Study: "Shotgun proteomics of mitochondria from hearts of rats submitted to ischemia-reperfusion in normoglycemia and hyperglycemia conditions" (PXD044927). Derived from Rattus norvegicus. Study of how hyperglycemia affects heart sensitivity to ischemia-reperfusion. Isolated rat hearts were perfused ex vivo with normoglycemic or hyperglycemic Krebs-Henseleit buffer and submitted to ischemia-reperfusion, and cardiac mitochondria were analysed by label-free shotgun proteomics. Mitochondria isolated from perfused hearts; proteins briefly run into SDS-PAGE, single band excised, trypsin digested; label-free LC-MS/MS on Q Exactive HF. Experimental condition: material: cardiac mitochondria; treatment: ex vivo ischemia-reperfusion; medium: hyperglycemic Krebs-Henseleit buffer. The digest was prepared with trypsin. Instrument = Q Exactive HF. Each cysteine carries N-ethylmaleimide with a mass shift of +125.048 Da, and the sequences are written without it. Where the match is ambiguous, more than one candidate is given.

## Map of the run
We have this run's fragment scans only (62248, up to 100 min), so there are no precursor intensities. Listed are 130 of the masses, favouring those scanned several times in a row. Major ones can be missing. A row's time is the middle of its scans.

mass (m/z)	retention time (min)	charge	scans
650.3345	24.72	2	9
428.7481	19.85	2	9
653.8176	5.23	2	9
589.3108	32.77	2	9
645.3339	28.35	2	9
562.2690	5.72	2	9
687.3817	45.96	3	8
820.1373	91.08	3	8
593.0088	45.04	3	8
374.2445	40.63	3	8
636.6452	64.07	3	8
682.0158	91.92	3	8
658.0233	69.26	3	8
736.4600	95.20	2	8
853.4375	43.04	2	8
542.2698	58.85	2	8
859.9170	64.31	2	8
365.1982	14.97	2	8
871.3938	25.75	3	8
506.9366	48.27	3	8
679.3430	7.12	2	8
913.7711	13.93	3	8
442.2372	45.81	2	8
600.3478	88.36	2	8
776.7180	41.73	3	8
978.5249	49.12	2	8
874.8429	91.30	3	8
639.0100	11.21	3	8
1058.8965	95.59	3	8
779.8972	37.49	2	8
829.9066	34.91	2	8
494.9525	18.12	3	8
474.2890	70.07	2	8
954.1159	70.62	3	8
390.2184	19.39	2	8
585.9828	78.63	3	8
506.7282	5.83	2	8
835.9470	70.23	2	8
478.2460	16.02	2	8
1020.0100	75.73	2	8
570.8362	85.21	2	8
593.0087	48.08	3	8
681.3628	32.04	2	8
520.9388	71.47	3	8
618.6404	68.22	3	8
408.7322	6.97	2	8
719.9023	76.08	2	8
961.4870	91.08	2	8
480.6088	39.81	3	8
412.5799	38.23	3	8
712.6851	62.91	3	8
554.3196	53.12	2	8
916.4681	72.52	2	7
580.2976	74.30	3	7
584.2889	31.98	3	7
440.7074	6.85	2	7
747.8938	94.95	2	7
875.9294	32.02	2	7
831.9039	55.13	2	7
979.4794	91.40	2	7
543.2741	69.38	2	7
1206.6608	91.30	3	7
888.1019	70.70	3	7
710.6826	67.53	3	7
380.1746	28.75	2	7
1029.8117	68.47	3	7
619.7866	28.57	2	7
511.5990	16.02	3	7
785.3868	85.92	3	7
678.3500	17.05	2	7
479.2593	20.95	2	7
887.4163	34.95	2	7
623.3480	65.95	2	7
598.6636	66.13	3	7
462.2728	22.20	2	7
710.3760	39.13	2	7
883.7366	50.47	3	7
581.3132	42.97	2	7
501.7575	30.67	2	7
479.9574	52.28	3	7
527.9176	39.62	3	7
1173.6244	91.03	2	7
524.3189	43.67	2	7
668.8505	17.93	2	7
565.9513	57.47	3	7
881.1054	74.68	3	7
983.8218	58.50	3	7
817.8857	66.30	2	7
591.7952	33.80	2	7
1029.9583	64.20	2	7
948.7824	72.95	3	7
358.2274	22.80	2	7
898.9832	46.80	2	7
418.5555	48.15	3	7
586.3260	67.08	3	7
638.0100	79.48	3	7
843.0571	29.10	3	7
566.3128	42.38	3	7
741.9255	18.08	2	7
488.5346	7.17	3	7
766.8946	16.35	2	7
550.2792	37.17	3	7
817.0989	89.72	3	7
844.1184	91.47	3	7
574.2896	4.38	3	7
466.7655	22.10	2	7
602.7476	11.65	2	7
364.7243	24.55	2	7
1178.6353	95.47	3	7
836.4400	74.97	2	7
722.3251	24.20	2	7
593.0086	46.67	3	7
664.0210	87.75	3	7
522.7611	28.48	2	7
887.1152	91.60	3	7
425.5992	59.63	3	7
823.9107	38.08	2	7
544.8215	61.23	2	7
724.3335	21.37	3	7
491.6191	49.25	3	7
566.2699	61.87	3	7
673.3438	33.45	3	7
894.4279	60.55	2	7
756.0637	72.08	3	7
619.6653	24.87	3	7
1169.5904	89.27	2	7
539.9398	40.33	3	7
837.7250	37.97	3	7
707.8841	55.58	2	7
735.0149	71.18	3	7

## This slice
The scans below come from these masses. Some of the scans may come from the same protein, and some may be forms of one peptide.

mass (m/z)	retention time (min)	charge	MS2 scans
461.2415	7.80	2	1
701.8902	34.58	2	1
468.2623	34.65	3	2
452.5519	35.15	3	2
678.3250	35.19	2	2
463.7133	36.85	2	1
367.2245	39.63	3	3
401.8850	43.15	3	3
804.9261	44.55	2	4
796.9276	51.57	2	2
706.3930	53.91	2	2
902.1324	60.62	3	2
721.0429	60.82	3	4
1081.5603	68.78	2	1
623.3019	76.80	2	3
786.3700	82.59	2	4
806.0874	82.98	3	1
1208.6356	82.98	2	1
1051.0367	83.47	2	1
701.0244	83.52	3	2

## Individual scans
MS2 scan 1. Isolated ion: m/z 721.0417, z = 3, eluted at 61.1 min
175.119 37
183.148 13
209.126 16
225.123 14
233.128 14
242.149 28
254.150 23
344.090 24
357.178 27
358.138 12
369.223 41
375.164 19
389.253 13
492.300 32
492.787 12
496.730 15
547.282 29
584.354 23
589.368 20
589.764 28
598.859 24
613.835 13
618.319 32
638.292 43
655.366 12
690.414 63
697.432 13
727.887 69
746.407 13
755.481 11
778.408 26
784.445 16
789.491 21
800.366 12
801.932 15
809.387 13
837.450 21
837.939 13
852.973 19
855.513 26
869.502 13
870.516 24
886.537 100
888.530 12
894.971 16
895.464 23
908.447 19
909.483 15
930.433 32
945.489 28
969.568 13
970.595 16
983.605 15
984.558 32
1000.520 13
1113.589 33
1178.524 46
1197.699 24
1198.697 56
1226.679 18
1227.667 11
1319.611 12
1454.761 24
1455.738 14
Match: CDLHRLEEGPPVTTVLTR (near certain)
Source protein: Pyruvate dehydrogenase E1 component subunit alpha, somatic form, mitochondrial (Pdha1, P26284)
Peak labels: y1 at 175.12 | y3 at 389.25 | y5 at 589.37 | y6 at 690.41 | y7 at 789.49 | y8 at 886.54 | y9++ at 492.30 | y14++ at 784.45 | y15++ at 852.97 | b2 at 344.09 | b7++ at 496.73 | b9 at 1178.52 | b9++ at 589.76 | b10++ at 638.29 | y8-NH3 at 869.50

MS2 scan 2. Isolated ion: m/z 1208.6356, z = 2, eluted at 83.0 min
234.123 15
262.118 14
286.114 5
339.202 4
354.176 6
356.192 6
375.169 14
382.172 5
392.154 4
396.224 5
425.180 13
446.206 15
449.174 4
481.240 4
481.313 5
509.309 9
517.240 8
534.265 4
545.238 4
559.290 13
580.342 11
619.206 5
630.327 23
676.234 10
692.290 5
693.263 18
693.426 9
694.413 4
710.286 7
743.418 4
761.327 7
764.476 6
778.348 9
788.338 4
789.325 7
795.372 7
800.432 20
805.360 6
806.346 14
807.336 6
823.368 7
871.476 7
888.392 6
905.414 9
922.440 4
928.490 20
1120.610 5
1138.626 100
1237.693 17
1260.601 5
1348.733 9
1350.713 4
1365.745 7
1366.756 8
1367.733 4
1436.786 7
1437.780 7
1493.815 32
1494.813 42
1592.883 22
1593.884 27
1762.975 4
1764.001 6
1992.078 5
Match: NFYGGNGIVGAQVPLGAGIALACK selected as M+1 (near certain)
Source protein: Pyruvate dehydrogenase E1 component subunit alpha, somatic form, mitochondrial (Pdha1, P26284)
Peak labels: y2 at 375.17 | y3 at 446.21 | y4 at 559.29 | y5 at 630.33 | y6 at 743.42 | y7 at 800.43 | y8 at 871.48 | y9 at 928.49 | y11 at 1138.63 | y12 at 1237.69 | y13 at 1365.75 | y14 at 1436.79 | y15 at 1493.82 | y16 at 1592.88 | y18 at 1762.98 | b2 at 262.12 | b3 at 425.18 | b7 at 710.29 | b8 at 823.37 | b9 at 922.44 | y13-NH3 at 1348.73 | b7-NH3 at 693.26 | b8-H2O at 805.36 | b8-NH3 at 806.35 | b9-NH3 at 905.41 | b13-NH3 at 1260.60 | a2 at 234.12 | a8 at 795.37 | internal GGNG at 286.11 | internal PLGA at 339.20 | internal VGAQ at 356.19 | internal YGGN at 392.15 | internal AQVP at 396.22 | internal PLGAGI at 509.31 | y13 M+1 at 1366.76 | y14 M+1 at 1437.78 | y15 M+1 at 1494.81 | y16 M+1 at 1593.88

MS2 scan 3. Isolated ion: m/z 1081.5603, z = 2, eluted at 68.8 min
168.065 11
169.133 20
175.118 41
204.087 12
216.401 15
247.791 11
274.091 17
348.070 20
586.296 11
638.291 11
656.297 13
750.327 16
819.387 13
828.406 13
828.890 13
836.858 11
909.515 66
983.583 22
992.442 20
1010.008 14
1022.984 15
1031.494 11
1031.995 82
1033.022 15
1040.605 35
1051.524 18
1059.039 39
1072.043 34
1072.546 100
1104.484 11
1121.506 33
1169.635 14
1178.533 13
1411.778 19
Match: CDLHRLEEGPPVTTVLTR selected as M+1 (very likely)
Source protein: Pyruvate dehydrogenase E1 component subunit alpha, somatic form, mitochondrial (Pdha1, P26284)
Peak labels: y1 at 175.12 | y9 at 983.58 | y10 at 1040.61 | y11 at 1169.64 | y13 at 1411.78 | y16++ at 909.52 | b5 at 750.33 | b7 at 992.44 | b8 at 1121.51 | b9 at 1178.53 | b10++ at 638.29 | b8-NH3 at 1104.48 | b14-H2O++ at 828.41 | b14-NH3++ at 828.89 | precursor-H2O++ at 1072.04 | precursor-NH3++ at 1072.55

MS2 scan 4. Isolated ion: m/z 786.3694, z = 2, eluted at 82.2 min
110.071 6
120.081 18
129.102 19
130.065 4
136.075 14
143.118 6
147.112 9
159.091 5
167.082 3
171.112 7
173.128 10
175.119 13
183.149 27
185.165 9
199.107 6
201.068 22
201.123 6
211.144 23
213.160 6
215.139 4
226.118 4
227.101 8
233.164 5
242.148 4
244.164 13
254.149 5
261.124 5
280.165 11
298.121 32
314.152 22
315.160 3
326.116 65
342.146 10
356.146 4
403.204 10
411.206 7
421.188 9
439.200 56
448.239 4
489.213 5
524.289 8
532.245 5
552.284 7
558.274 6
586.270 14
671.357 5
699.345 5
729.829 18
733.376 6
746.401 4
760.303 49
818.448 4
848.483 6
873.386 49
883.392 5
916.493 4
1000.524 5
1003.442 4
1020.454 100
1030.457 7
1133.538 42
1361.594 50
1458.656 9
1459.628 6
Match: LPCIFICENNR (near certain)
Source protein: Pyruvate dehydrogenase E1 component subunit alpha, somatic form, mitochondrial (Pdha1, P26284)
Peak labels: y1 at 175.12 | y3 at 403.20 | y4 at 532.25 | y5 at 760.30 | y6 at 873.39 | y7 at 1020.45 | y8 at 1133.54 | y9 at 1361.59 | y10 at 1458.66 | y10++ at 729.83 | b2 at 211.14 | b3 at 439.20 | b4 at 552.28 | b5 at 699.35 | b3-H2O at 421.19 | a2 at 183.15 | a3 at 411.21 | a4 at 524.29 | a5 at 671.36 | internal PC-CO at 298.12 | internal CI-CO at 314.15 | internal PC at 326.12 | internal CI at 342.15 | internal CIF at 489.21 | internal PCIF at 586.27 | imm F at 120.08

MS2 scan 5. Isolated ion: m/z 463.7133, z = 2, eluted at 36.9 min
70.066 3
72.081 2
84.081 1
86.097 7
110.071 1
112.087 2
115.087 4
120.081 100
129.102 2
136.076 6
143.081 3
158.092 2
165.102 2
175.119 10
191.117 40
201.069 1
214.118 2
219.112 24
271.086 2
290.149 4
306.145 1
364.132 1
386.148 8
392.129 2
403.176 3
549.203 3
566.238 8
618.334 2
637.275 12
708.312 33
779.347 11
Match: FAAAYCR (near certain)
Source protein: Pyruvate dehydrogenase E1 component subunit alpha, somatic form, mitochondrial (Pdha1, P26284)
Peak labels: y1 at 175.12 | y2 at 403.18 | y3 at 566.24 | y4 at 637.28 | y5 at 708.31 | y6 at 779.35 | b2 at 219.11 | b3 at 290.15 | y1-NH3 at 158.09 | y2-NH3 at 386.15 | a2 at 191.12 | internal AA-CO at 115.09 | internal AA at 143.08 | internal AAA at 214.12 | internal AAY at 306.15 | internal YC-CO at 364.13 | internal YC at 392.13 | imm R-NH3 at 112.09 | imm F at 120.08 | imm Y at 136.08

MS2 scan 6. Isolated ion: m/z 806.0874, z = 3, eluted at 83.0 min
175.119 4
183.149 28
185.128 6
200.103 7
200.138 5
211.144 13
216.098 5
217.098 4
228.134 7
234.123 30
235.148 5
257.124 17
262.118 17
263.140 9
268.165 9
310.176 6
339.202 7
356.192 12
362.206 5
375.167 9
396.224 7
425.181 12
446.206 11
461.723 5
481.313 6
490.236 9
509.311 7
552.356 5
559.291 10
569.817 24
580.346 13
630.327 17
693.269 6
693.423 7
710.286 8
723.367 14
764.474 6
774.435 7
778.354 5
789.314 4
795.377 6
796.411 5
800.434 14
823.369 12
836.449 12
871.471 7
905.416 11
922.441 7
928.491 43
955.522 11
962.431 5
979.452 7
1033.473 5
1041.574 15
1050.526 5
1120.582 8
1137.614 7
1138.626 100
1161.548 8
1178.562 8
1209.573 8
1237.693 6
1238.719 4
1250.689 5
Match: NFYGGNGIVGAQVPLGAGIALACK selected as M+1 (near certain)
Source protein: Pyruvate dehydrogenase E1 component subunit alpha, somatic form, mitochondrial (Pdha1, P26284)
Peak labels: y2 at 375.17 | y3 at 446.21 | y4 at 559.29 | y5 at 630.33 | y7 at 800.43 | y8 at 871.47 | y9 at 928.49 | y10 at 1041.57 | y11 at 1138.63 | y11++ at 569.82 | y12 at 1237.69 | b2 at 262.12 | b3 at 425.18 | b7 at 710.29 | b8 at 823.37 | b9 at 922.44 | b10 at 979.45 | b12 at 1178.56 | b9-NH3 at 905.42 | b10-NH3 at 962.43 | b11-NH3 at 1033.47 | a2 at 234.12 | a8 at 795.38 | internal PL-CO at 183.15 | internal IA at 185.13 | internal AQ at 200.10 | internal QV-CO at 200.14 | internal PL at 211.14 | internal QV at 228.13 | internal GAQ at 257.12 | internal PLG at 268.17 | internal PLGA at 339.20 | internal VGAQ at 356.19 | internal AQVP at 396.22

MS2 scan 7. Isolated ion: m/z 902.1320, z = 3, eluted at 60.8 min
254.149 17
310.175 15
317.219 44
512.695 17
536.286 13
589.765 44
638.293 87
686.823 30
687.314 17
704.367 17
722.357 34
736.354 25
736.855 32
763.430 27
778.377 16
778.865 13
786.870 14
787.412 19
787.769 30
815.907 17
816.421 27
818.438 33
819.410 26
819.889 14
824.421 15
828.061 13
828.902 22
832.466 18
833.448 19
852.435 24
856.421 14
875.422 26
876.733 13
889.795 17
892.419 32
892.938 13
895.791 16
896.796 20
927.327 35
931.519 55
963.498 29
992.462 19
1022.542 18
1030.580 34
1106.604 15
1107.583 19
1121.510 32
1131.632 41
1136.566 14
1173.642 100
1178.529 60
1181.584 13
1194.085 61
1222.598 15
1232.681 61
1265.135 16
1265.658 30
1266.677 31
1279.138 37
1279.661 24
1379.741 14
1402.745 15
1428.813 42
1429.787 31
Match: CDLHRLEEGPPVTTVLTREDGLK selected as M+1 (near certain)
Source protein: Pyruvate dehydrogenase E1 component subunit alpha, somatic form, mitochondrial (Pdha1, P26284)
Peak labels: y3 at 317.22 | y7 at 818.44 | y8 at 931.52 | y9 at 1030.58 | y10 at 1131.63 | y11 at 1232.68 | y13 at 1428.81 | y14++ at 763.43 | b7 at 992.46 | b8 at 1121.51 | b9 at 1178.53 | b9++ at 589.77 | b10++ at 638.29 | b11++ at 686.82 | b12++ at 736.35 | b13++ at 786.87 | b19++ at 1136.57 | b20++ at 1194.09 | b21++ at 1222.60 | b22++ at 1279.14 | b13-NH3++ at 778.38 | b14-NH3++ at 828.90 | precursor-H2O+++ at 895.79 | b12++ M+1 at 736.86

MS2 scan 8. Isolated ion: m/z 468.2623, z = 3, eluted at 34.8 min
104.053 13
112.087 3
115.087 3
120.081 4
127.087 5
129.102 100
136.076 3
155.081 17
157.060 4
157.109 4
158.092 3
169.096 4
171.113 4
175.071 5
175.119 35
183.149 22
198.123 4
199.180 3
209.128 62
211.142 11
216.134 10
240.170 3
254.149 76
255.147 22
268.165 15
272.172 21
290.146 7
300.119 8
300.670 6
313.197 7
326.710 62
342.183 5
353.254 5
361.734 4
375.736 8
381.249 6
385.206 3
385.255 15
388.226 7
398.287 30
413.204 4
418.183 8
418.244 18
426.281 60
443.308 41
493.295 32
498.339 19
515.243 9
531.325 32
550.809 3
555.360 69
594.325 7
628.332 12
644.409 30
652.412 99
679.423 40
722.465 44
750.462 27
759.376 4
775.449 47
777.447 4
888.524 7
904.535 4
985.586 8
Match: SKSDPIMLLKDR (near certain)
Source protein: Pyruvate dehydrogenase E1 component subunit alpha, somatic form, mitochondrial (Pdha1, P26284)
Peak labels: y1 at 175.12 | y2 at 290.15 | y3 at 418.24 | y4 at 531.33 | y5 at 644.41 | y6 at 775.45 | y6++ at 388.23 | y7 at 888.52 | y8 at 985.59 | y8++ at 493.30 | y9++ at 550.81 | y10++ at 594.33 | b2 at 216.13 | b5 at 515.24 | b6 at 628.33 | b7 at 759.38 | y1-H2O at 157.11 | y1-NH3 at 158.09 | b2-H2O at 198.12 | internal SDP at 300.12 | internal PIM at 342.18 | internal SDPI at 413.20 | imm M at 104.05 | imm R-NH3 at 112.09

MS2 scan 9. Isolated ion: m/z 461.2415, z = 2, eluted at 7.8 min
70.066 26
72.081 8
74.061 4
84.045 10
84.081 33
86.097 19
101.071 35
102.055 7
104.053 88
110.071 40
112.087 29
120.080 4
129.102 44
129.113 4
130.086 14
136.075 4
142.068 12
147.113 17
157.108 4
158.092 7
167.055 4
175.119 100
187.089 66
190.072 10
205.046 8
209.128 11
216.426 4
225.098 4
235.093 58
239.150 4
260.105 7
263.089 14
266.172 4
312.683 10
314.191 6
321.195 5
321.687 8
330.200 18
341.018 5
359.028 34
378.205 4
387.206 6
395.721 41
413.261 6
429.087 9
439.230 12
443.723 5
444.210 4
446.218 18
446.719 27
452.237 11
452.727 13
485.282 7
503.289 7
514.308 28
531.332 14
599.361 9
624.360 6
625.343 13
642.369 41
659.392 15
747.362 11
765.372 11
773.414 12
Match: MMQTVRR (near certain)
Source protein: Pyruvate dehydrogenase E1 component subunit alpha, somatic form, mitochondrial (Pdha1, P26284)
Peak labels: y1 at 175.12 | y4 at 531.33 | y4++ at 266.17 | y5 at 659.39 | y5++ at 330.20 | y6++ at 395.72 | b2 at 263.09 | b6 at 747.36 | y1-H2O at 157.11 | y1-NH3 at 158.09 | y2-NH3 at 314.19 | y3-NH3 at 413.26 | y4-NH3 at 514.31 | y5-NH3 at 642.37 | y5-H2O++ at 321.20 | y5-NH3++ at 321.69 | y6-NH3 at 773.41 | y6-NH3++ at 387.21 | a2 at 235.09 | precursor-H2O++ at 452.24 | precursor-NH3++ at 452.73 | internal MQ at 260.11 | internal QTVR at 485.28 | imm V at 72.08 | imm T at 74.06 | imm Q-NH3 at 84.05 | imm Q at 101.07 | imm M at 104.05 | imm R-NH3 at 112.09 | imm R at 129.11

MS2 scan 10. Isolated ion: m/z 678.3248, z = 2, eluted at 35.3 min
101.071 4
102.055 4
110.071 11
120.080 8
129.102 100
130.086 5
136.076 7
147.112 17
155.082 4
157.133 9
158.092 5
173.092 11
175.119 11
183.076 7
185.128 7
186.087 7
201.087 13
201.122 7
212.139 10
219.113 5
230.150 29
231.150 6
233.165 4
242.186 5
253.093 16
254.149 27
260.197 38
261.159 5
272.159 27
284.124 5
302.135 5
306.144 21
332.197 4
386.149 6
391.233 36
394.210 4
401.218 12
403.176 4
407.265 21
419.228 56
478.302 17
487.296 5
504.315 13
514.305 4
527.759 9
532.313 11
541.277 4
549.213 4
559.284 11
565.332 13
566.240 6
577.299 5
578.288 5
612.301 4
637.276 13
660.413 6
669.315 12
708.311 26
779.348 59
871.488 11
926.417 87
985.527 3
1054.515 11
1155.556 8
Compared with scan 5, the neutral mass is about 429.22 Da heavier. Shared peaks include that scan's y1, y2, y3, y4, y5 and y6.
Match: EATKFAAAYCR (near certain)
Source protein: Pyruvate dehydrogenase E1 component subunit alpha, somatic form, mitochondrial (Pdha1, P26284)
Peak labels: y1 at 175.12 | y2 at 403.18 | y3 at 566.24 | y4 at 637.28 | y5 at 708.31 | y6 at 779.35 | y7 at 926.42 | y8 at 1054.52 | y8++ at 527.76 | y9 at 1155.56 | y9++ at 578.29 | b2 at 201.09 | b3 at 302.14 | b5 at 577.30 | y1-NH3 at 158.09 | y2-NH3 at 386.15 | y3-NH3 at 549.21 | b2-H2O at 183.08 | b3-H2O at 284.12 | b5-H2O at 559.28 | a1 at 102.06 | a2 at 173.09 | precursor-H2O++ at 669.32 | internal AAY at 306.14 | imm F at 120.08 | imm Y at 136.08

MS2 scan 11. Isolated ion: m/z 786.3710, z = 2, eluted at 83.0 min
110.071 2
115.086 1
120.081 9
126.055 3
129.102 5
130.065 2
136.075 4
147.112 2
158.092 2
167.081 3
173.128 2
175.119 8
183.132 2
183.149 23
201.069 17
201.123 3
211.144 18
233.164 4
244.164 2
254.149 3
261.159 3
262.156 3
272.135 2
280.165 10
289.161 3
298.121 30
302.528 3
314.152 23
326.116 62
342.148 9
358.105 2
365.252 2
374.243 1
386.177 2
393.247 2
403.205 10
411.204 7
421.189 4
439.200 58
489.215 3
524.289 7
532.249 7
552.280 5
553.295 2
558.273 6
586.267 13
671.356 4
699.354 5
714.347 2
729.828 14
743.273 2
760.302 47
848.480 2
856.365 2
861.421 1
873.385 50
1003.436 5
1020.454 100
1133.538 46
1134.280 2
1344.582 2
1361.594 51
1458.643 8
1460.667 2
The same precursor as scan 4. Recurring here: that scan's y4, y5, y6, y7, y8, y9, y10 and y10++.
Match: LPCIFICENNR (near certain)
Source protein: Pyruvate dehydrogenase E1 component subunit alpha, somatic form, mitochondrial (Pdha1, P26284)
Peak labels: y1 at 175.12 | y2 at 289.16 | y3 at 403.21 | y4 at 532.25 | y5 at 760.30 | y6 at 873.39 | y7 at 1020.45 | y8 at 1133.54 | y9 at 1361.59 | y10 at 1458.64 | y10++ at 729.83 | b2 at 211.14 | b3 at 439.20 | b4 at 552.28 | b5 at 699.35 | y1-NH3 at 158.09 | y2-NH3 at 272.14 | y3-NH3 at 386.18 | y5-NH3 at 743.27 | y6-NH3 at 856.37 | y7-NH3 at 1003.44 | b3-H2O at 421.19 | a2 at 183.15 | a3 at 411.20 | a4 at 524.29 | a5 at 671.36 | internal IF-CO at 233.16 | internal IF at 261.16 | internal PC-CO at 298.12 | internal CI-CO at 314.15 | internal PC at 326.12 | internal CI at 342.15 | internal CE at 358.11 | internal IFI at 374.24 | internal CIF at 489.22 | internal PCIF at 586.27 | imm F at 120.08

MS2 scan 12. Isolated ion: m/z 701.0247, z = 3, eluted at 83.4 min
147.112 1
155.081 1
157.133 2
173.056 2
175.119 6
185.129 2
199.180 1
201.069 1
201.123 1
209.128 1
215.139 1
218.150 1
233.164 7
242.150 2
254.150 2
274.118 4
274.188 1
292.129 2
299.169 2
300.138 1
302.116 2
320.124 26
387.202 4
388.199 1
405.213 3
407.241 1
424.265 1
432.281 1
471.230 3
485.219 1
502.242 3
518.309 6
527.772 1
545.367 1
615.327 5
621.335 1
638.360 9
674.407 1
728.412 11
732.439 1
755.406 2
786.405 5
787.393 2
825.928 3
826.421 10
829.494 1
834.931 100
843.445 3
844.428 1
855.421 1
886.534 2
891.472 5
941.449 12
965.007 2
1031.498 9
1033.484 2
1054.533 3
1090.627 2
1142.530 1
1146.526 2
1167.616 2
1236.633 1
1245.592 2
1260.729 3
Match: GDFIPGLRVDGMDILCVR (near certain)
Source protein: Pyruvate dehydrogenase E1 component subunit alpha, somatic form, mitochondrial (Pdha1, P26284)
Peak labels: y1 at 175.12 | y2 at 274.19 | y3 at 502.24 | y4 at 615.33 | y5 at 728.41 | y6 at 843.45 | y8 at 1031.50 | y9 at 1146.53 | y10 at 1245.59 | y13++ at 786.41 | y14++ at 834.93 | y15++ at 891.47 | y16++ at 965.01 | b2 at 173.06 | b3 at 320.12 | y3-NH3 at 485.22 | y14-H2O++ at 825.93 | b3-H2O at 302.12 | a3 at 292.13 | internal PG at 155.08 | internal PGLR at 424.27 | internal PGLRVD at 638.36
Probable second peptide in the scan: LANFGGLAVGLGFGALAEVAKK (3+, m/z 701.74): y1 at 147.11 | b2 at 185.13 | b3 at 299.17 | y9 at 886.53 | y11 at 1090.63 | y13 at 1260.73

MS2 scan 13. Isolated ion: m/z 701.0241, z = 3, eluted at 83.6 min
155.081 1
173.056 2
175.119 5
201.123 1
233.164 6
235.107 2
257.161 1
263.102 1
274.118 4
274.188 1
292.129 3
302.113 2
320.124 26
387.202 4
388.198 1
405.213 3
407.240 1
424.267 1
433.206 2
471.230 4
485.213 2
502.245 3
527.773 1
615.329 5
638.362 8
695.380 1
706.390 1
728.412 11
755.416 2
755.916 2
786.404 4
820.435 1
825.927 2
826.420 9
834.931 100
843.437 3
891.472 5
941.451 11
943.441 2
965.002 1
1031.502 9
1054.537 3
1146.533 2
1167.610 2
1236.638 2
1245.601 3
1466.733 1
The same precursor as scan 12 and at about the same time. Shared peaks include scan 12's y6, y8, y9, y10, y13++, y14++, y15++ and y16++.
Match: GDFIPGLRVDGMDILCVR (near certain)
Source protein: Pyruvate dehydrogenase E1 component subunit alpha, somatic form, mitochondrial (Pdha1, P26284)
Peak labels: y1 at 175.12 | y2 at 274.19 | y3 at 502.25 | y4 at 615.33 | y5 at 728.41 | y6 at 843.44 | y8 at 1031.50 | y9 at 1146.53 | y10 at 1245.60 | y13++ at 786.40 | y14++ at 834.93 | y15++ at 891.47 | y16++ at 965.00 | b2 at 173.06 | b3 at 320.12 | b4 at 433.21 | y2-NH3 at 257.16 | y3-NH3 at 485.21 | y6-NH3 at 826.42 | y14-H2O++ at 825.93 | b3-H2O at 302.11 | a3 at 292.13 | a4 at 405.21 | internal PG at 155.08 | internal DF-CO at 235.11 | internal DF at 263.10 | internal PGLR at 424.27 | internal PGLRVD at 638.36

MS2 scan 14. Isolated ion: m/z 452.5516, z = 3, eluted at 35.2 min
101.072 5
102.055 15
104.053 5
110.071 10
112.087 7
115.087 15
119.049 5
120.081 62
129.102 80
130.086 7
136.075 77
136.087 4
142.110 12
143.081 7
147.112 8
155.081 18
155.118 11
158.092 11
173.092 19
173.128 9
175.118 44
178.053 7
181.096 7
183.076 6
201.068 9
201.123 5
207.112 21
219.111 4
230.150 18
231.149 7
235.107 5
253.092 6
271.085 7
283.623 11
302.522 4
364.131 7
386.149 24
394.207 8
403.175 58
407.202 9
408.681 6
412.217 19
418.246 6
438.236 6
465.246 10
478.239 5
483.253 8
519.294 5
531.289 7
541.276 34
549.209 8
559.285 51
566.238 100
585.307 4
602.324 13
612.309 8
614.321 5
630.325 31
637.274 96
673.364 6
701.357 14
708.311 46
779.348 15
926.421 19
Same neutral mass as scan 10, at another charge and at about the same time. Shared peaks include scan 10's y1, y2, y3, y4, y5, y6 and y7.
Match: EATKFAAAYCR (near certain)
Source protein: Pyruvate dehydrogenase E1 component subunit alpha, somatic form, mitochondrial (Pdha1, P26284)
Peak labels: y1 at 175.12 | y2 at 403.18 | y3 at 566.24 | y3++ at 283.62 | y4 at 637.27 | y5 at 708.31 | y6 at 779.35 | y7 at 926.42 | y1-NH3 at 158.09 | y2-NH3 at 386.15 | y3-NH3 at 549.21 | b2-H2O at 183.08 | b4-H2O at 412.22 | b5-H2O at 559.29 | b6-H2O at 630.33 | b7-H2O at 701.36 | a1 at 102.06 | a2 at 173.09 | internal AA-CO at 115.09 | internal AA at 143.08 | internal AY-CO at 207.11 | internal FA at 219.11 | internal TK at 230.15 | internal AY at 235.11 | internal KFAA at 418.25 | imm R-NH3 at 112.09 | imm F at 120.08 | imm Y at 136.08

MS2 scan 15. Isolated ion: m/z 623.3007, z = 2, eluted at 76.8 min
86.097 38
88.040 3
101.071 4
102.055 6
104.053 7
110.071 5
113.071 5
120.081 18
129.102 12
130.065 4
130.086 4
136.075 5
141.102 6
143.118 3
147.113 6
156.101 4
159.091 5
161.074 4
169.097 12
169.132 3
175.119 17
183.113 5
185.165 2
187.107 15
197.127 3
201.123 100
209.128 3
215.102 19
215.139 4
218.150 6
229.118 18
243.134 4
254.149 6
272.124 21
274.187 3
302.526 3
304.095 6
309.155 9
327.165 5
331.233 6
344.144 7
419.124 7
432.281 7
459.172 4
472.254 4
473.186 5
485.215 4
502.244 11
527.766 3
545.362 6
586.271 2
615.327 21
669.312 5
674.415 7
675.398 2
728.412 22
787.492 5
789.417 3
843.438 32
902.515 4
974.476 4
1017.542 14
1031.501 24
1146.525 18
Against scan 13, the neutral mass is about 855.46 Da lighter. Recurring here: scan 13's y1, y2, y3, y4, y5, y6, y8 and y9.
Match: VDGMDILCVR (near certain)
Source protein: Pyruvate dehydrogenase E1 component subunit alpha, somatic form, mitochondrial (Pdha1, P26284)
Peak labels: y1 at 175.12 | y2 at 274.19 | y3 at 502.24 | y4 at 615.33 | y5 at 728.41 | y6 at 843.44 | y7 at 974.48 | y8 at 1031.50 | y9 at 1146.53 | b2 at 215.10 | b3 at 272.12 | y3-NH3 at 485.22 | a2 at 187.11 | internal DGM at 304.10 | internal DGMD at 419.12 | imm L/I at 86.10 | imm D at 88.04 | imm M at 104.05
Probable second peptide in the scan: DIDDLELTLAK (2+, m/z 623.33): y1 at 147.11 | y2 at 218.15 | b2 at 229.12 | y3 at 331.23 | b3 at 344.14 | y4 at 432.28 | b4 at 459.17 | y5 at 545.36 | y7 at 787.49 | y8 at 902.52 | y9 at 1017.54

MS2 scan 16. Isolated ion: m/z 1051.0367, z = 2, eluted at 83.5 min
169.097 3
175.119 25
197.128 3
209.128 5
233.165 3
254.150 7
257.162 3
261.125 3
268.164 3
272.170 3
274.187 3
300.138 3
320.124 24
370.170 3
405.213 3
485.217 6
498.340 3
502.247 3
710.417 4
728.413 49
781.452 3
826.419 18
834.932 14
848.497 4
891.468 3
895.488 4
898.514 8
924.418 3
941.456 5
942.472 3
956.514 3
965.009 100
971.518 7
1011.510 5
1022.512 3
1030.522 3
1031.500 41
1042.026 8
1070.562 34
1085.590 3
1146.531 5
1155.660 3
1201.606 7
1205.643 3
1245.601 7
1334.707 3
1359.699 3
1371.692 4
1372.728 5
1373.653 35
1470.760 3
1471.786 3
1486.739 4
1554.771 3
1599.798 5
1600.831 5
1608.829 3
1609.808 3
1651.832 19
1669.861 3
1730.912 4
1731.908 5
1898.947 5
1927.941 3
Same neutral mass as scan 12, in a different charge state and at about the same time. Shared peaks include scan 12's y3, y5, y8, y9, y10, y14++, y15++ and y16++.
Match: GDFIPGLRVDGMDILCVR (near certain)
Source protein: Pyruvate dehydrogenase E1 component subunit alpha, somatic form, mitochondrial (Pdha1, P26284)
Peak labels: y1 at 175.12 | y2 at 274.19 | y3 at 502.25 | y5 at 728.41 | y8 at 1031.50 | y9 at 1146.53 | y10 at 1245.60 | y14++ at 834.93 | y15++ at 891.47 | y16++ at 965.01 | y17++ at 1022.51 | b3 at 320.12 | b10 at 1070.56 | b13 at 1373.65 | b14 at 1486.74 | y2-NH3 at 257.16 | y3-NH3 at 485.22 | y6-NH3 at 826.42 | y13-NH3 at 1554.77 | y14-NH3 at 1651.83 | precursor-H2O++ at 1042.03 | internal IPG at 268.16

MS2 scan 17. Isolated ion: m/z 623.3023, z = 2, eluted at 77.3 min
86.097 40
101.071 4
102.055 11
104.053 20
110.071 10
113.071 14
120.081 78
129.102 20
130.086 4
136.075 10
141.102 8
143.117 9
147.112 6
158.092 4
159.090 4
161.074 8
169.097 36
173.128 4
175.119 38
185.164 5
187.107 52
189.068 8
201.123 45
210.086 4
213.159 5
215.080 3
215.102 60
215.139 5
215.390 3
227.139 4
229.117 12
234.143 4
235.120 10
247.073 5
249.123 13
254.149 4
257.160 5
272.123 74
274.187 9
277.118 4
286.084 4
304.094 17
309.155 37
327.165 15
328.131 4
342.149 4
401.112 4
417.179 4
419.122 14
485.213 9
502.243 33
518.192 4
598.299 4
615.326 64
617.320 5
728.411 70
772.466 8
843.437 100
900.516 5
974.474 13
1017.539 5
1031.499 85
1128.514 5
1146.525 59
Same precursor as scan 15 and at about the same time. The peaks in common include scan 15's y2, y3, y4, y5, y6, y7, y8 and y9.
Match: VDGMDILCVR (near certain)
Source protein: Pyruvate dehydrogenase E1 component subunit alpha, somatic form, mitochondrial (Pdha1, P26284)
Peak labels: y1 at 175.12 | y2 at 274.19 | y3 at 502.24 | y4 at 615.33 | y5 at 728.41 | y6 at 843.44 | y7 at 974.47 | y8 at 1031.50 | y9 at 1146.53 | b2 at 215.10 | b3 at 272.12 | b5 at 518.19 | y1-NH3 at 158.09 | y2-NH3 at 257.16 | y3-NH3 at 485.21 | y4-NH3 at 598.30 | y9-H2O at 1128.51 | a2 at 187.11 | internal GM-CO at 161.07 | internal GM at 189.07 | internal DI-CO at 201.12 | internal DI at 229.12 | internal MD at 247.07 | internal DGM at 304.09 | internal CV at 328.13 | internal LC at 342.15 | internal GMDI at 417.18 | internal DGMD at 419.12 | imm L/I at 86.10 | imm M at 104.05

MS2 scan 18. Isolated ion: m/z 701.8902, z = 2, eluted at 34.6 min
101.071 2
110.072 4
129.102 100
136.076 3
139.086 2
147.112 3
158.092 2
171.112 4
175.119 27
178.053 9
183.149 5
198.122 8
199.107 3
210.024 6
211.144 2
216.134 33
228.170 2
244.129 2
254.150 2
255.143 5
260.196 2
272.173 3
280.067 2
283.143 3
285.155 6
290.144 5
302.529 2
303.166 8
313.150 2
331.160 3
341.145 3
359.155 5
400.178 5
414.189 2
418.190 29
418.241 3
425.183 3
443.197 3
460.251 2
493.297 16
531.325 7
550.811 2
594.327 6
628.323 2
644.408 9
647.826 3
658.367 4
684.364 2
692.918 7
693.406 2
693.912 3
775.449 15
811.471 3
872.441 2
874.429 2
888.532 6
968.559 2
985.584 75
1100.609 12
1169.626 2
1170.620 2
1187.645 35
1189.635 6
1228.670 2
The same neutral mass as scan 8, at another charge and at about the same time. Shared peaks include that scan's y4, y5, y6, y7, y8, y8++, y9++ and y10++.
Match: SKSDPIMLLKDR (near certain)
Source protein: Pyruvate dehydrogenase E1 component subunit alpha, somatic form, mitochondrial (Pdha1, P26284)
Peak labels: y1 at 175.12 | y2 at 290.14 | y3 at 418.24 | y4 at 531.33 | y5 at 644.41 | y6 at 775.45 | y7 at 888.53 | y8 at 985.58 | y8++ at 493.30 | y9 at 1100.61 | y9++ at 550.81 | y10 at 1187.65 | y10++ at 594.33 | y11++ at 658.37 | b2 at 216.13 | b3 at 303.17 | b4 at 418.19 | b6 at 628.32 | b11 at 1228.67 | y1-NH3 at 158.09 | y8-NH3 at 968.56 | y10-H2O at 1169.63 | y10-NH3 at 1170.62 | b2-H2O at 198.12 | b2-NH3 at 199.11 | b3-H2O at 285.16 | b4-H2O at 400.18 | internal PI-CO at 183.15 | internal PI at 211.14 | internal KD at 244.13 | internal KSD-H2O at 313.15 | internal KSD at 331.16

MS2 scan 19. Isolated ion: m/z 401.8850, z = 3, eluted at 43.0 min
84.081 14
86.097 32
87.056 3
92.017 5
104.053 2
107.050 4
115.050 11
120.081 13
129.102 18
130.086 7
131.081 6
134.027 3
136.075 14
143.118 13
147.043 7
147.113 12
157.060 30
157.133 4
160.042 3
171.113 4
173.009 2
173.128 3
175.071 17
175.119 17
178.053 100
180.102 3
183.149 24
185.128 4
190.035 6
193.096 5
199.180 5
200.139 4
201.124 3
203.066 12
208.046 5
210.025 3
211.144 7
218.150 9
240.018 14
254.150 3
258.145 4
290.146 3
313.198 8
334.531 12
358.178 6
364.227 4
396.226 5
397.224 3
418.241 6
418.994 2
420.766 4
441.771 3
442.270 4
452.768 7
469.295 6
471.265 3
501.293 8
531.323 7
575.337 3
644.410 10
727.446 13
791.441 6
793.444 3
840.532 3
Relative to scan 8, the neutral mass is about 199.13 Da lighter. Shared peaks include scan 8's y1, y2, y3, y4 and y5.
Match: SDPIM[+15.9949]LLKDR (near certain)
Source protein: Pyruvate dehydrogenase E1 component subunit alpha, somatic form, mitochondrial (Pdha1, P26284)
Peak labels: y1 at 175.12 | y2 at 290.15 | y3 at 418.24 | y4 at 531.32 | y5 at 644.41 | y6 at 791.44 | y6++ at 396.23 | y7++ at 452.77 | y8++ at 501.29 | y8+++ at 334.53 | b2 at 203.07 | y6-CH4SO at 727.45 | y6-CH4SO++ at 364.23 | y7-CH4SO at 840.53 | y7-CH4SO++ at 420.77 | y8-CH4SO++ at 469.30 | a2 at 175.07 | internal PIM[+15.9949] at 358.18 | internal PIM[+15.9949]L at 471.27 | imm K-NH3 at 84.08 | imm L/I at 86.10 | imm M at 104.05

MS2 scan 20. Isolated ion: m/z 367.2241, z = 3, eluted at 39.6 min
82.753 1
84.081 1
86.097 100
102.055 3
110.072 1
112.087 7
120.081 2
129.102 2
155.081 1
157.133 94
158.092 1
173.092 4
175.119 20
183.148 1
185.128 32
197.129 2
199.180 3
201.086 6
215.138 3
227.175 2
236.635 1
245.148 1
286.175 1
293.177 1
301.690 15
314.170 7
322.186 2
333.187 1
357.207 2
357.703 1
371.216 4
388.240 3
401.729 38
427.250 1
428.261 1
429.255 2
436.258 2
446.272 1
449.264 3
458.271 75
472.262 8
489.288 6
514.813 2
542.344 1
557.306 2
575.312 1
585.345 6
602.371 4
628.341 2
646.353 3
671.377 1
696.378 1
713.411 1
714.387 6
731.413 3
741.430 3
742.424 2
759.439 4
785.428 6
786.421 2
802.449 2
Match: AILAELTGRR (near certain)
Source protein: Pyruvate dehydrogenase E1 component subunit alpha, somatic form, mitochondrial (Pdha1, P26284)
Peak labels: y1 at 175.12 | y3 at 388.24 | y4 at 489.29 | y4++ at 245.15 | y5 at 602.37 | y5++ at 301.69 | y6 at 731.41 | y7 at 802.45 | y7++ at 401.73 | y8++ at 458.27 | y9++ at 514.81 | b2 at 185.13 | y1-NH3 at 158.09 | y3-NH3 at 371.22 | y4-NH3 at 472.26 | y4-NH3++ at 236.64 | y5-NH3 at 585.35 | y5-NH3++ at 293.18 | y6-NH3 at 714.39 | y6-H2O++ at 357.21 | y7-NH3 at 785.43 | y8-H2O++ at 449.26 | a2 at 157.13 | internal AE-CO at 173.09 | internal LT-H2O at 197.13 | internal IL-CO at 199.18 | internal AE at 201.09 | internal LT at 215.14 | internal IL at 227.18 | internal LAE at 314.17 | internal LTGR at 428.26 | imm L/I at 86.10 | imm E at 102.06 | imm R-NH3 at 112.09

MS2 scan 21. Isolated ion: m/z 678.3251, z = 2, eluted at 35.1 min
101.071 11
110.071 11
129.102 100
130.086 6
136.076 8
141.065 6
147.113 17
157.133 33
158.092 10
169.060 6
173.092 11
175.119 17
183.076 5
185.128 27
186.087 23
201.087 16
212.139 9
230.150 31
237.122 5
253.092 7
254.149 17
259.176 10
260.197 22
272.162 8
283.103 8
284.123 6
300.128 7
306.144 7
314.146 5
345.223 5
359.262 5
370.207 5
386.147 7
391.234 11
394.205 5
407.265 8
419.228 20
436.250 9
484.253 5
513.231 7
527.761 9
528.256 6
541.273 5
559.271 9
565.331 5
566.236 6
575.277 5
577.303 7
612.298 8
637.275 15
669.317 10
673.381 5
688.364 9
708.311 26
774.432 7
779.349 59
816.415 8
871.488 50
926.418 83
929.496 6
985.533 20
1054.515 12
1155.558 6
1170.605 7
The same precursor as scan 10 and at about the same time. The peaks in common include scan 10's y3, y4, y5, y6, y7, y8, y8++ and y9.
Match: EATKFAAAYCR (near certain)
Source protein: Pyruvate dehydrogenase E1 component subunit alpha, somatic form, mitochondrial (Pdha1, P26284)
Peak labels: y1 at 175.12 | y3 at 566.24 | y4 at 637.28 | y5 at 708.31 | y6 at 779.35 | y7 at 926.42 | y8 at 1054.52 | y8++ at 527.76 | y9 at 1155.56 | b2 at 201.09 | b5 at 577.30 | y1-NH3 at 158.09 | y2-NH3 at 386.15 | b2-H2O at 183.08 | b3-H2O at 284.12 | a2 at 173.09 | precursor-H2O++ at 669.32 | internal AAY at 306.14 | imm Y at 136.08

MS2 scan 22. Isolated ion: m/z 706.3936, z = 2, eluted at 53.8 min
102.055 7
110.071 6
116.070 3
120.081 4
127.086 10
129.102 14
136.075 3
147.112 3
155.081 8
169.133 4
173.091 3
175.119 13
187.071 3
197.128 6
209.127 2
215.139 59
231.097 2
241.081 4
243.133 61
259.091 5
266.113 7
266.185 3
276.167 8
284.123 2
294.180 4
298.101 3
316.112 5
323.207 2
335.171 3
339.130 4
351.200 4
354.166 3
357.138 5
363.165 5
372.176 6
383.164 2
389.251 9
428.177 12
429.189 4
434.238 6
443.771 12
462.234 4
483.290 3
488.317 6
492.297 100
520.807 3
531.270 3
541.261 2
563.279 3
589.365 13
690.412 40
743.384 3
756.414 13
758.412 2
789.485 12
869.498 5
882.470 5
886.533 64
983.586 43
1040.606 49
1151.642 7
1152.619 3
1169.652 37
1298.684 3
Compared with scan 1, this peptide measures about 749.33 Da lighter. Recurring here: scan 1's y1, y3, y5, y6, y7, y8 and y9++.
Match: LEEGPPVTTVLTR (near certain)
Source protein: Pyruvate dehydrogenase E1 component subunit alpha, somatic form, mitochondrial (Pdha1, P26284)
Peak labels: y1 at 175.12 | y2 at 276.17 | y3 at 389.25 | y4 at 488.32 | y5 at 589.37 | y6 at 690.41 | y7 at 789.49 | y8 at 886.53 | y8++ at 443.77 | y9 at 983.59 | y9++ at 492.30 | y10 at 1040.61 | y10++ at 520.81 | y11 at 1169.65 | y12 at 1298.68 | b2 at 243.13 | b3 at 372.18 | y9-H2O++ at 483.29 | y11-H2O at 1151.64 | y11-NH3 at 1152.62 | b3-H2O at 354.17 | a2 at 215.14 | internal GP-CO at 127.09 | internal GP at 155.08 | internal PV-CO at 169.13 | internal EG at 187.07 | internal PV at 197.13 | internal EE-CO at 231.10 | internal EE-H2O at 241.08 | internal EE at 259.09 | internal EGP-H2O at 266.11 | internal EGP at 284.12 | internal PPV at 294.18 | internal EEG-H2O at 298.10 | internal EEG at 316.11 | internal GPPV at 351.20 | imm E at 102.06

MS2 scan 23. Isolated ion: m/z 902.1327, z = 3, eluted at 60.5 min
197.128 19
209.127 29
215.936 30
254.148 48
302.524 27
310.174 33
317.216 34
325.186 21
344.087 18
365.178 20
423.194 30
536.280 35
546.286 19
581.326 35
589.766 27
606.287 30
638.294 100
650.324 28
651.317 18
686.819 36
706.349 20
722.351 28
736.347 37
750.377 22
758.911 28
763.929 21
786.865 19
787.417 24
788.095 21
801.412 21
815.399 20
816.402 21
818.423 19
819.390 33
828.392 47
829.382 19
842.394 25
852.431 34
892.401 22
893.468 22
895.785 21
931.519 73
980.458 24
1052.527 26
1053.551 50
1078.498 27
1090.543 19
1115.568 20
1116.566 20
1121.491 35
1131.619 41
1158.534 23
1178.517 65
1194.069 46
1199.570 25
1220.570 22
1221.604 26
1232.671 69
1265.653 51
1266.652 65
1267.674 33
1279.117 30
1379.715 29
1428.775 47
Match: CDLHRLEEGPPVTTVLTREDGLK selected as M+1 (near certain)
Source protein: Pyruvate dehydrogenase E1 component subunit alpha, somatic form, mitochondrial (Pdha1, P26284)
Peak labels: y3 at 317.22 | y7 at 818.42 | y8 at 931.52 | y10 at 1131.62 | y11 at 1232.67 | y13 at 1428.78 | b2 at 344.09 | b8 at 1121.49 | b9 at 1178.52 | b9++ at 589.77 | b10++ at 638.29 | b11++ at 686.82 | b12++ at 736.35 | b13++ at 786.87 | b20++ at 1194.07 | b22++ at 1279.12 | y7-NH3 at 801.41 | y20-NH3++ at 1115.57 | b14-H2O++ at 828.39 | precursor-H2O+++ at 895.79

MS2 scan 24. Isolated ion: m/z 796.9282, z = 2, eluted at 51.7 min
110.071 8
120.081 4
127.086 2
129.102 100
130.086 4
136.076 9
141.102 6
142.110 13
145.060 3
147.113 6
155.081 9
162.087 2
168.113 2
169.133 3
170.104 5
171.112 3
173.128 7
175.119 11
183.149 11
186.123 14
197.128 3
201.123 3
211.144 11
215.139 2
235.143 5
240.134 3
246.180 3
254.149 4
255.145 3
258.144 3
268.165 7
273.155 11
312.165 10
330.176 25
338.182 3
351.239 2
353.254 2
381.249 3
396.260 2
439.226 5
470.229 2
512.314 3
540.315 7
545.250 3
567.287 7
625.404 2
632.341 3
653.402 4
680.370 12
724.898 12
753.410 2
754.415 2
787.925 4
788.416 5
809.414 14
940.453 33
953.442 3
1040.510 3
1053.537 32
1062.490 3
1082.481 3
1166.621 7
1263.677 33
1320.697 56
Match: SGKGPILMELQTYR (near certain)
Source protein: Pyruvate dehydrogenase E1 component subunit alpha, somatic form, mitochondrial (Pdha1, P26284)
Peak labels: y1 at 175.12 | y2 at 338.18 | y3 at 439.23 | y4 at 567.29 | y5 at 680.37 | y6 at 809.41 | y7 at 940.45 | y8 at 1053.54 | y9 at 1166.62 | y10 at 1263.68 | y10++ at 632.34 | y11 at 1320.70 | y12++ at 724.90 | y13++ at 753.41 | b2 at 145.06 | b3 at 273.16 | b4 at 330.18 | b6 at 540.32 | b7 at 653.40 | b3-H2O at 255.15 | b4-H2O at 312.17 | a7 at 625.40 | precursor-H2O++ at 787.93 | precursor-NH3++ at 788.42 | internal GP-CO at 127.09 | internal GP at 155.08 | internal PI-CO at 183.15 | internal GK at 186.12 | internal PI at 211.14 | internal GPI at 268.17 | internal GPIL at 381.25 | internal KGPI at 396.26 | imm Y at 136.08

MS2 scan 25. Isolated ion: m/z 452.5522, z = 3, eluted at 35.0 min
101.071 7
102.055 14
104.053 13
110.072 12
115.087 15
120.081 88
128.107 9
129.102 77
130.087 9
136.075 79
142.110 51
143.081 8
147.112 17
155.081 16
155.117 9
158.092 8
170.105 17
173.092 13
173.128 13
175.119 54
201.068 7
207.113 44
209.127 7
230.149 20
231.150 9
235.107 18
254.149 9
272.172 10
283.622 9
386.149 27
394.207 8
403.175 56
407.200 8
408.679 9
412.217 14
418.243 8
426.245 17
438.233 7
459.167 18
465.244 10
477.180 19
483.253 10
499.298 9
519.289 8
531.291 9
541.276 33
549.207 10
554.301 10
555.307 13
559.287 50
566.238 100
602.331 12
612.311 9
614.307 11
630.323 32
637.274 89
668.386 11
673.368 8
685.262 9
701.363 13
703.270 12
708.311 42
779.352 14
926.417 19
Same neutral mass as scan 10, in a different charge state and at about the same time. Recurring here: scan 10's y1, y2, y3, y4, y5, y6 and y7.
Match: EATKFAAAYCR (near certain)
Source protein: Pyruvate dehydrogenase E1 component subunit alpha, somatic form, mitochondrial (Pdha1, P26284)
Peak labels: y1 at 175.12 | y2 at 403.18 | y3 at 566.24 | y3++ at 283.62 | y4 at 637.27 | y5 at 708.31 | y6 at 779.35 | y7 at 926.42 | y1-NH3 at 158.09 | y2-NH3 at 386.15 | y3-NH3 at 549.21 | b4-H2O at 412.22 | b5-H2O at 559.29 | b6-H2O at 630.32 | b7-H2O at 701.36 | a1 at 102.06 | a2 at 173.09 | internal AA-CO at 115.09 | internal AA at 143.08 | internal AY-CO at 207.11 | internal TK at 230.15 | internal AY at 235.11 | internal KFAA at 418.24 | imm F at 120.08 | imm Y at 136.08

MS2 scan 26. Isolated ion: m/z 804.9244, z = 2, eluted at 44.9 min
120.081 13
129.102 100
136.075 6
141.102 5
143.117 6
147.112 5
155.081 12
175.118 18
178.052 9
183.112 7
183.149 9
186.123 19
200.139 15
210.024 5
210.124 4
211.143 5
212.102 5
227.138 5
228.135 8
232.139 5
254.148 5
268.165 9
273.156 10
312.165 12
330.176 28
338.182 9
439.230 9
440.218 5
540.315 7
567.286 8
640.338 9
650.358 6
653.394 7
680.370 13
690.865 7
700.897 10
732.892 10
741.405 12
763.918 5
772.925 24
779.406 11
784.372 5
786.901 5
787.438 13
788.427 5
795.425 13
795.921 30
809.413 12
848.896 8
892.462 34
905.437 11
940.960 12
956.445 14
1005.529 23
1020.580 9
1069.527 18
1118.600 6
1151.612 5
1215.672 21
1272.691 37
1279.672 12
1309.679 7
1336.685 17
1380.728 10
Relative to scan 24, this peptide measures about 15.99 Da heavier. The peaks in common include that scan's b6, b7, y1, y2, y3, y4, y5 and y6. Shifted by that mass, divided by the ion's charge: that scan's y7 to 956.45, y8 to 1069.53, y10 to 1279.67, y10++ to 640.34, y11 to 1336.69.
Match: SGKGPILM[+15.9949]ELQTYR (near certain)
Source protein: Pyruvate dehydrogenase E1 component subunit alpha, somatic form, mitochondrial (Pdha1, P26284)
Peak labels: y1 at 175.12 | y2 at 338.18 | y3 at 439.23 | y4 at 567.29 | y5 at 680.37 | y6 at 809.41 | y7 at 956.45 | y8 at 1069.53 | y10 at 1279.67 | y10++ at 640.34 | y11 at 1336.69 | y12++ at 732.89 | b3 at 273.16 | b4 at 330.18 | b6 at 540.32 | b7 at 653.39 | y8-CH4SO at 1005.53 | y10-CH4SO at 1215.67 | y11-CH4SO at 1272.69 | y12-CH4SO++ at 700.90 | b4-H2O at 312.17 | precursor-CH4SO++ at 772.93 | precursor-H2O++ at 795.92 | internal GPI at 268.17 | imm Y at 136.08
Probable second peptide in the scan: QVAGTMKLELAQYR (2+, m/z 804.43): b2 at 228.14 | y5 at 650.36 | y6 at 779.41 | y8 at 1020.58 | y12 at 1380.73

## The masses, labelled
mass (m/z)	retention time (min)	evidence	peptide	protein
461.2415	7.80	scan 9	MMQTVRR	Pdha1
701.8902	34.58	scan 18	SKSDPIMLLKDR	Pdha1
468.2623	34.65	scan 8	SKSDPIMLLKDR	Pdha1
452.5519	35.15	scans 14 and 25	EATKFAAAYCR	Pdha1
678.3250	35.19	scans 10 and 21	EATKFAAAYCR	Pdha1
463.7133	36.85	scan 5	FAAAYCR	Pdha1
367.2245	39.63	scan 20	AILAELTGRR	Pdha1
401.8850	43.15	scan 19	SDPIM[+15.9949]LLKDR	Pdha1
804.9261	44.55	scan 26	SGKGPILM[+15.9949]ELQTYR	Pdha1
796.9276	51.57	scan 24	SGKGPILMELQTYR	Pdha1
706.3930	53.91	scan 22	LEEGPPVTTVLTR	Pdha1
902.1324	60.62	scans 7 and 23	CDLHRLEEGPPVTTVLTREDGLK selected as M+1	Pdha1
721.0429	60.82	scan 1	CDLHRLEEGPPVTTVLTR	Pdha1
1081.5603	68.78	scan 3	CDLHRLEEGPPVTTVLTR selected as M+1	Pdha1
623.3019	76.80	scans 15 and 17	VDGMDILCVR	Pdha1
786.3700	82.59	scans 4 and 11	LPCIFICENNR	Pdha1
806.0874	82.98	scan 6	NFYGGNGIVGAQVPLGAGIALACK selected as M+1	Pdha1
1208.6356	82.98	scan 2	NFYGGNGIVGAQVPLGAGIALACK selected as M+1	Pdha1
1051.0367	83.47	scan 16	GDFIPGLRVDGMDILCVR	Pdha1
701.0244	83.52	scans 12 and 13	GDFIPGLRVDGMDILCVR	Pdha1

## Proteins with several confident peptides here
- Scans 1, 2, 3, 4, 5, 6, 7, 8, 9, 10, 11, 12, 13, 14, 15, 16, 17, 18, 19, 20, 21, 22, 23, 24, 25 and 26: 14 peptides of Pyruvate dehydrogenase E1 component subunit alpha, somatic form, mitochondrial (Pdha1, P26284). These scans cover residues 41-63, 67-73, 133-142, 159-182, 216-226, 246-288 and 312-323 of its 390 residues.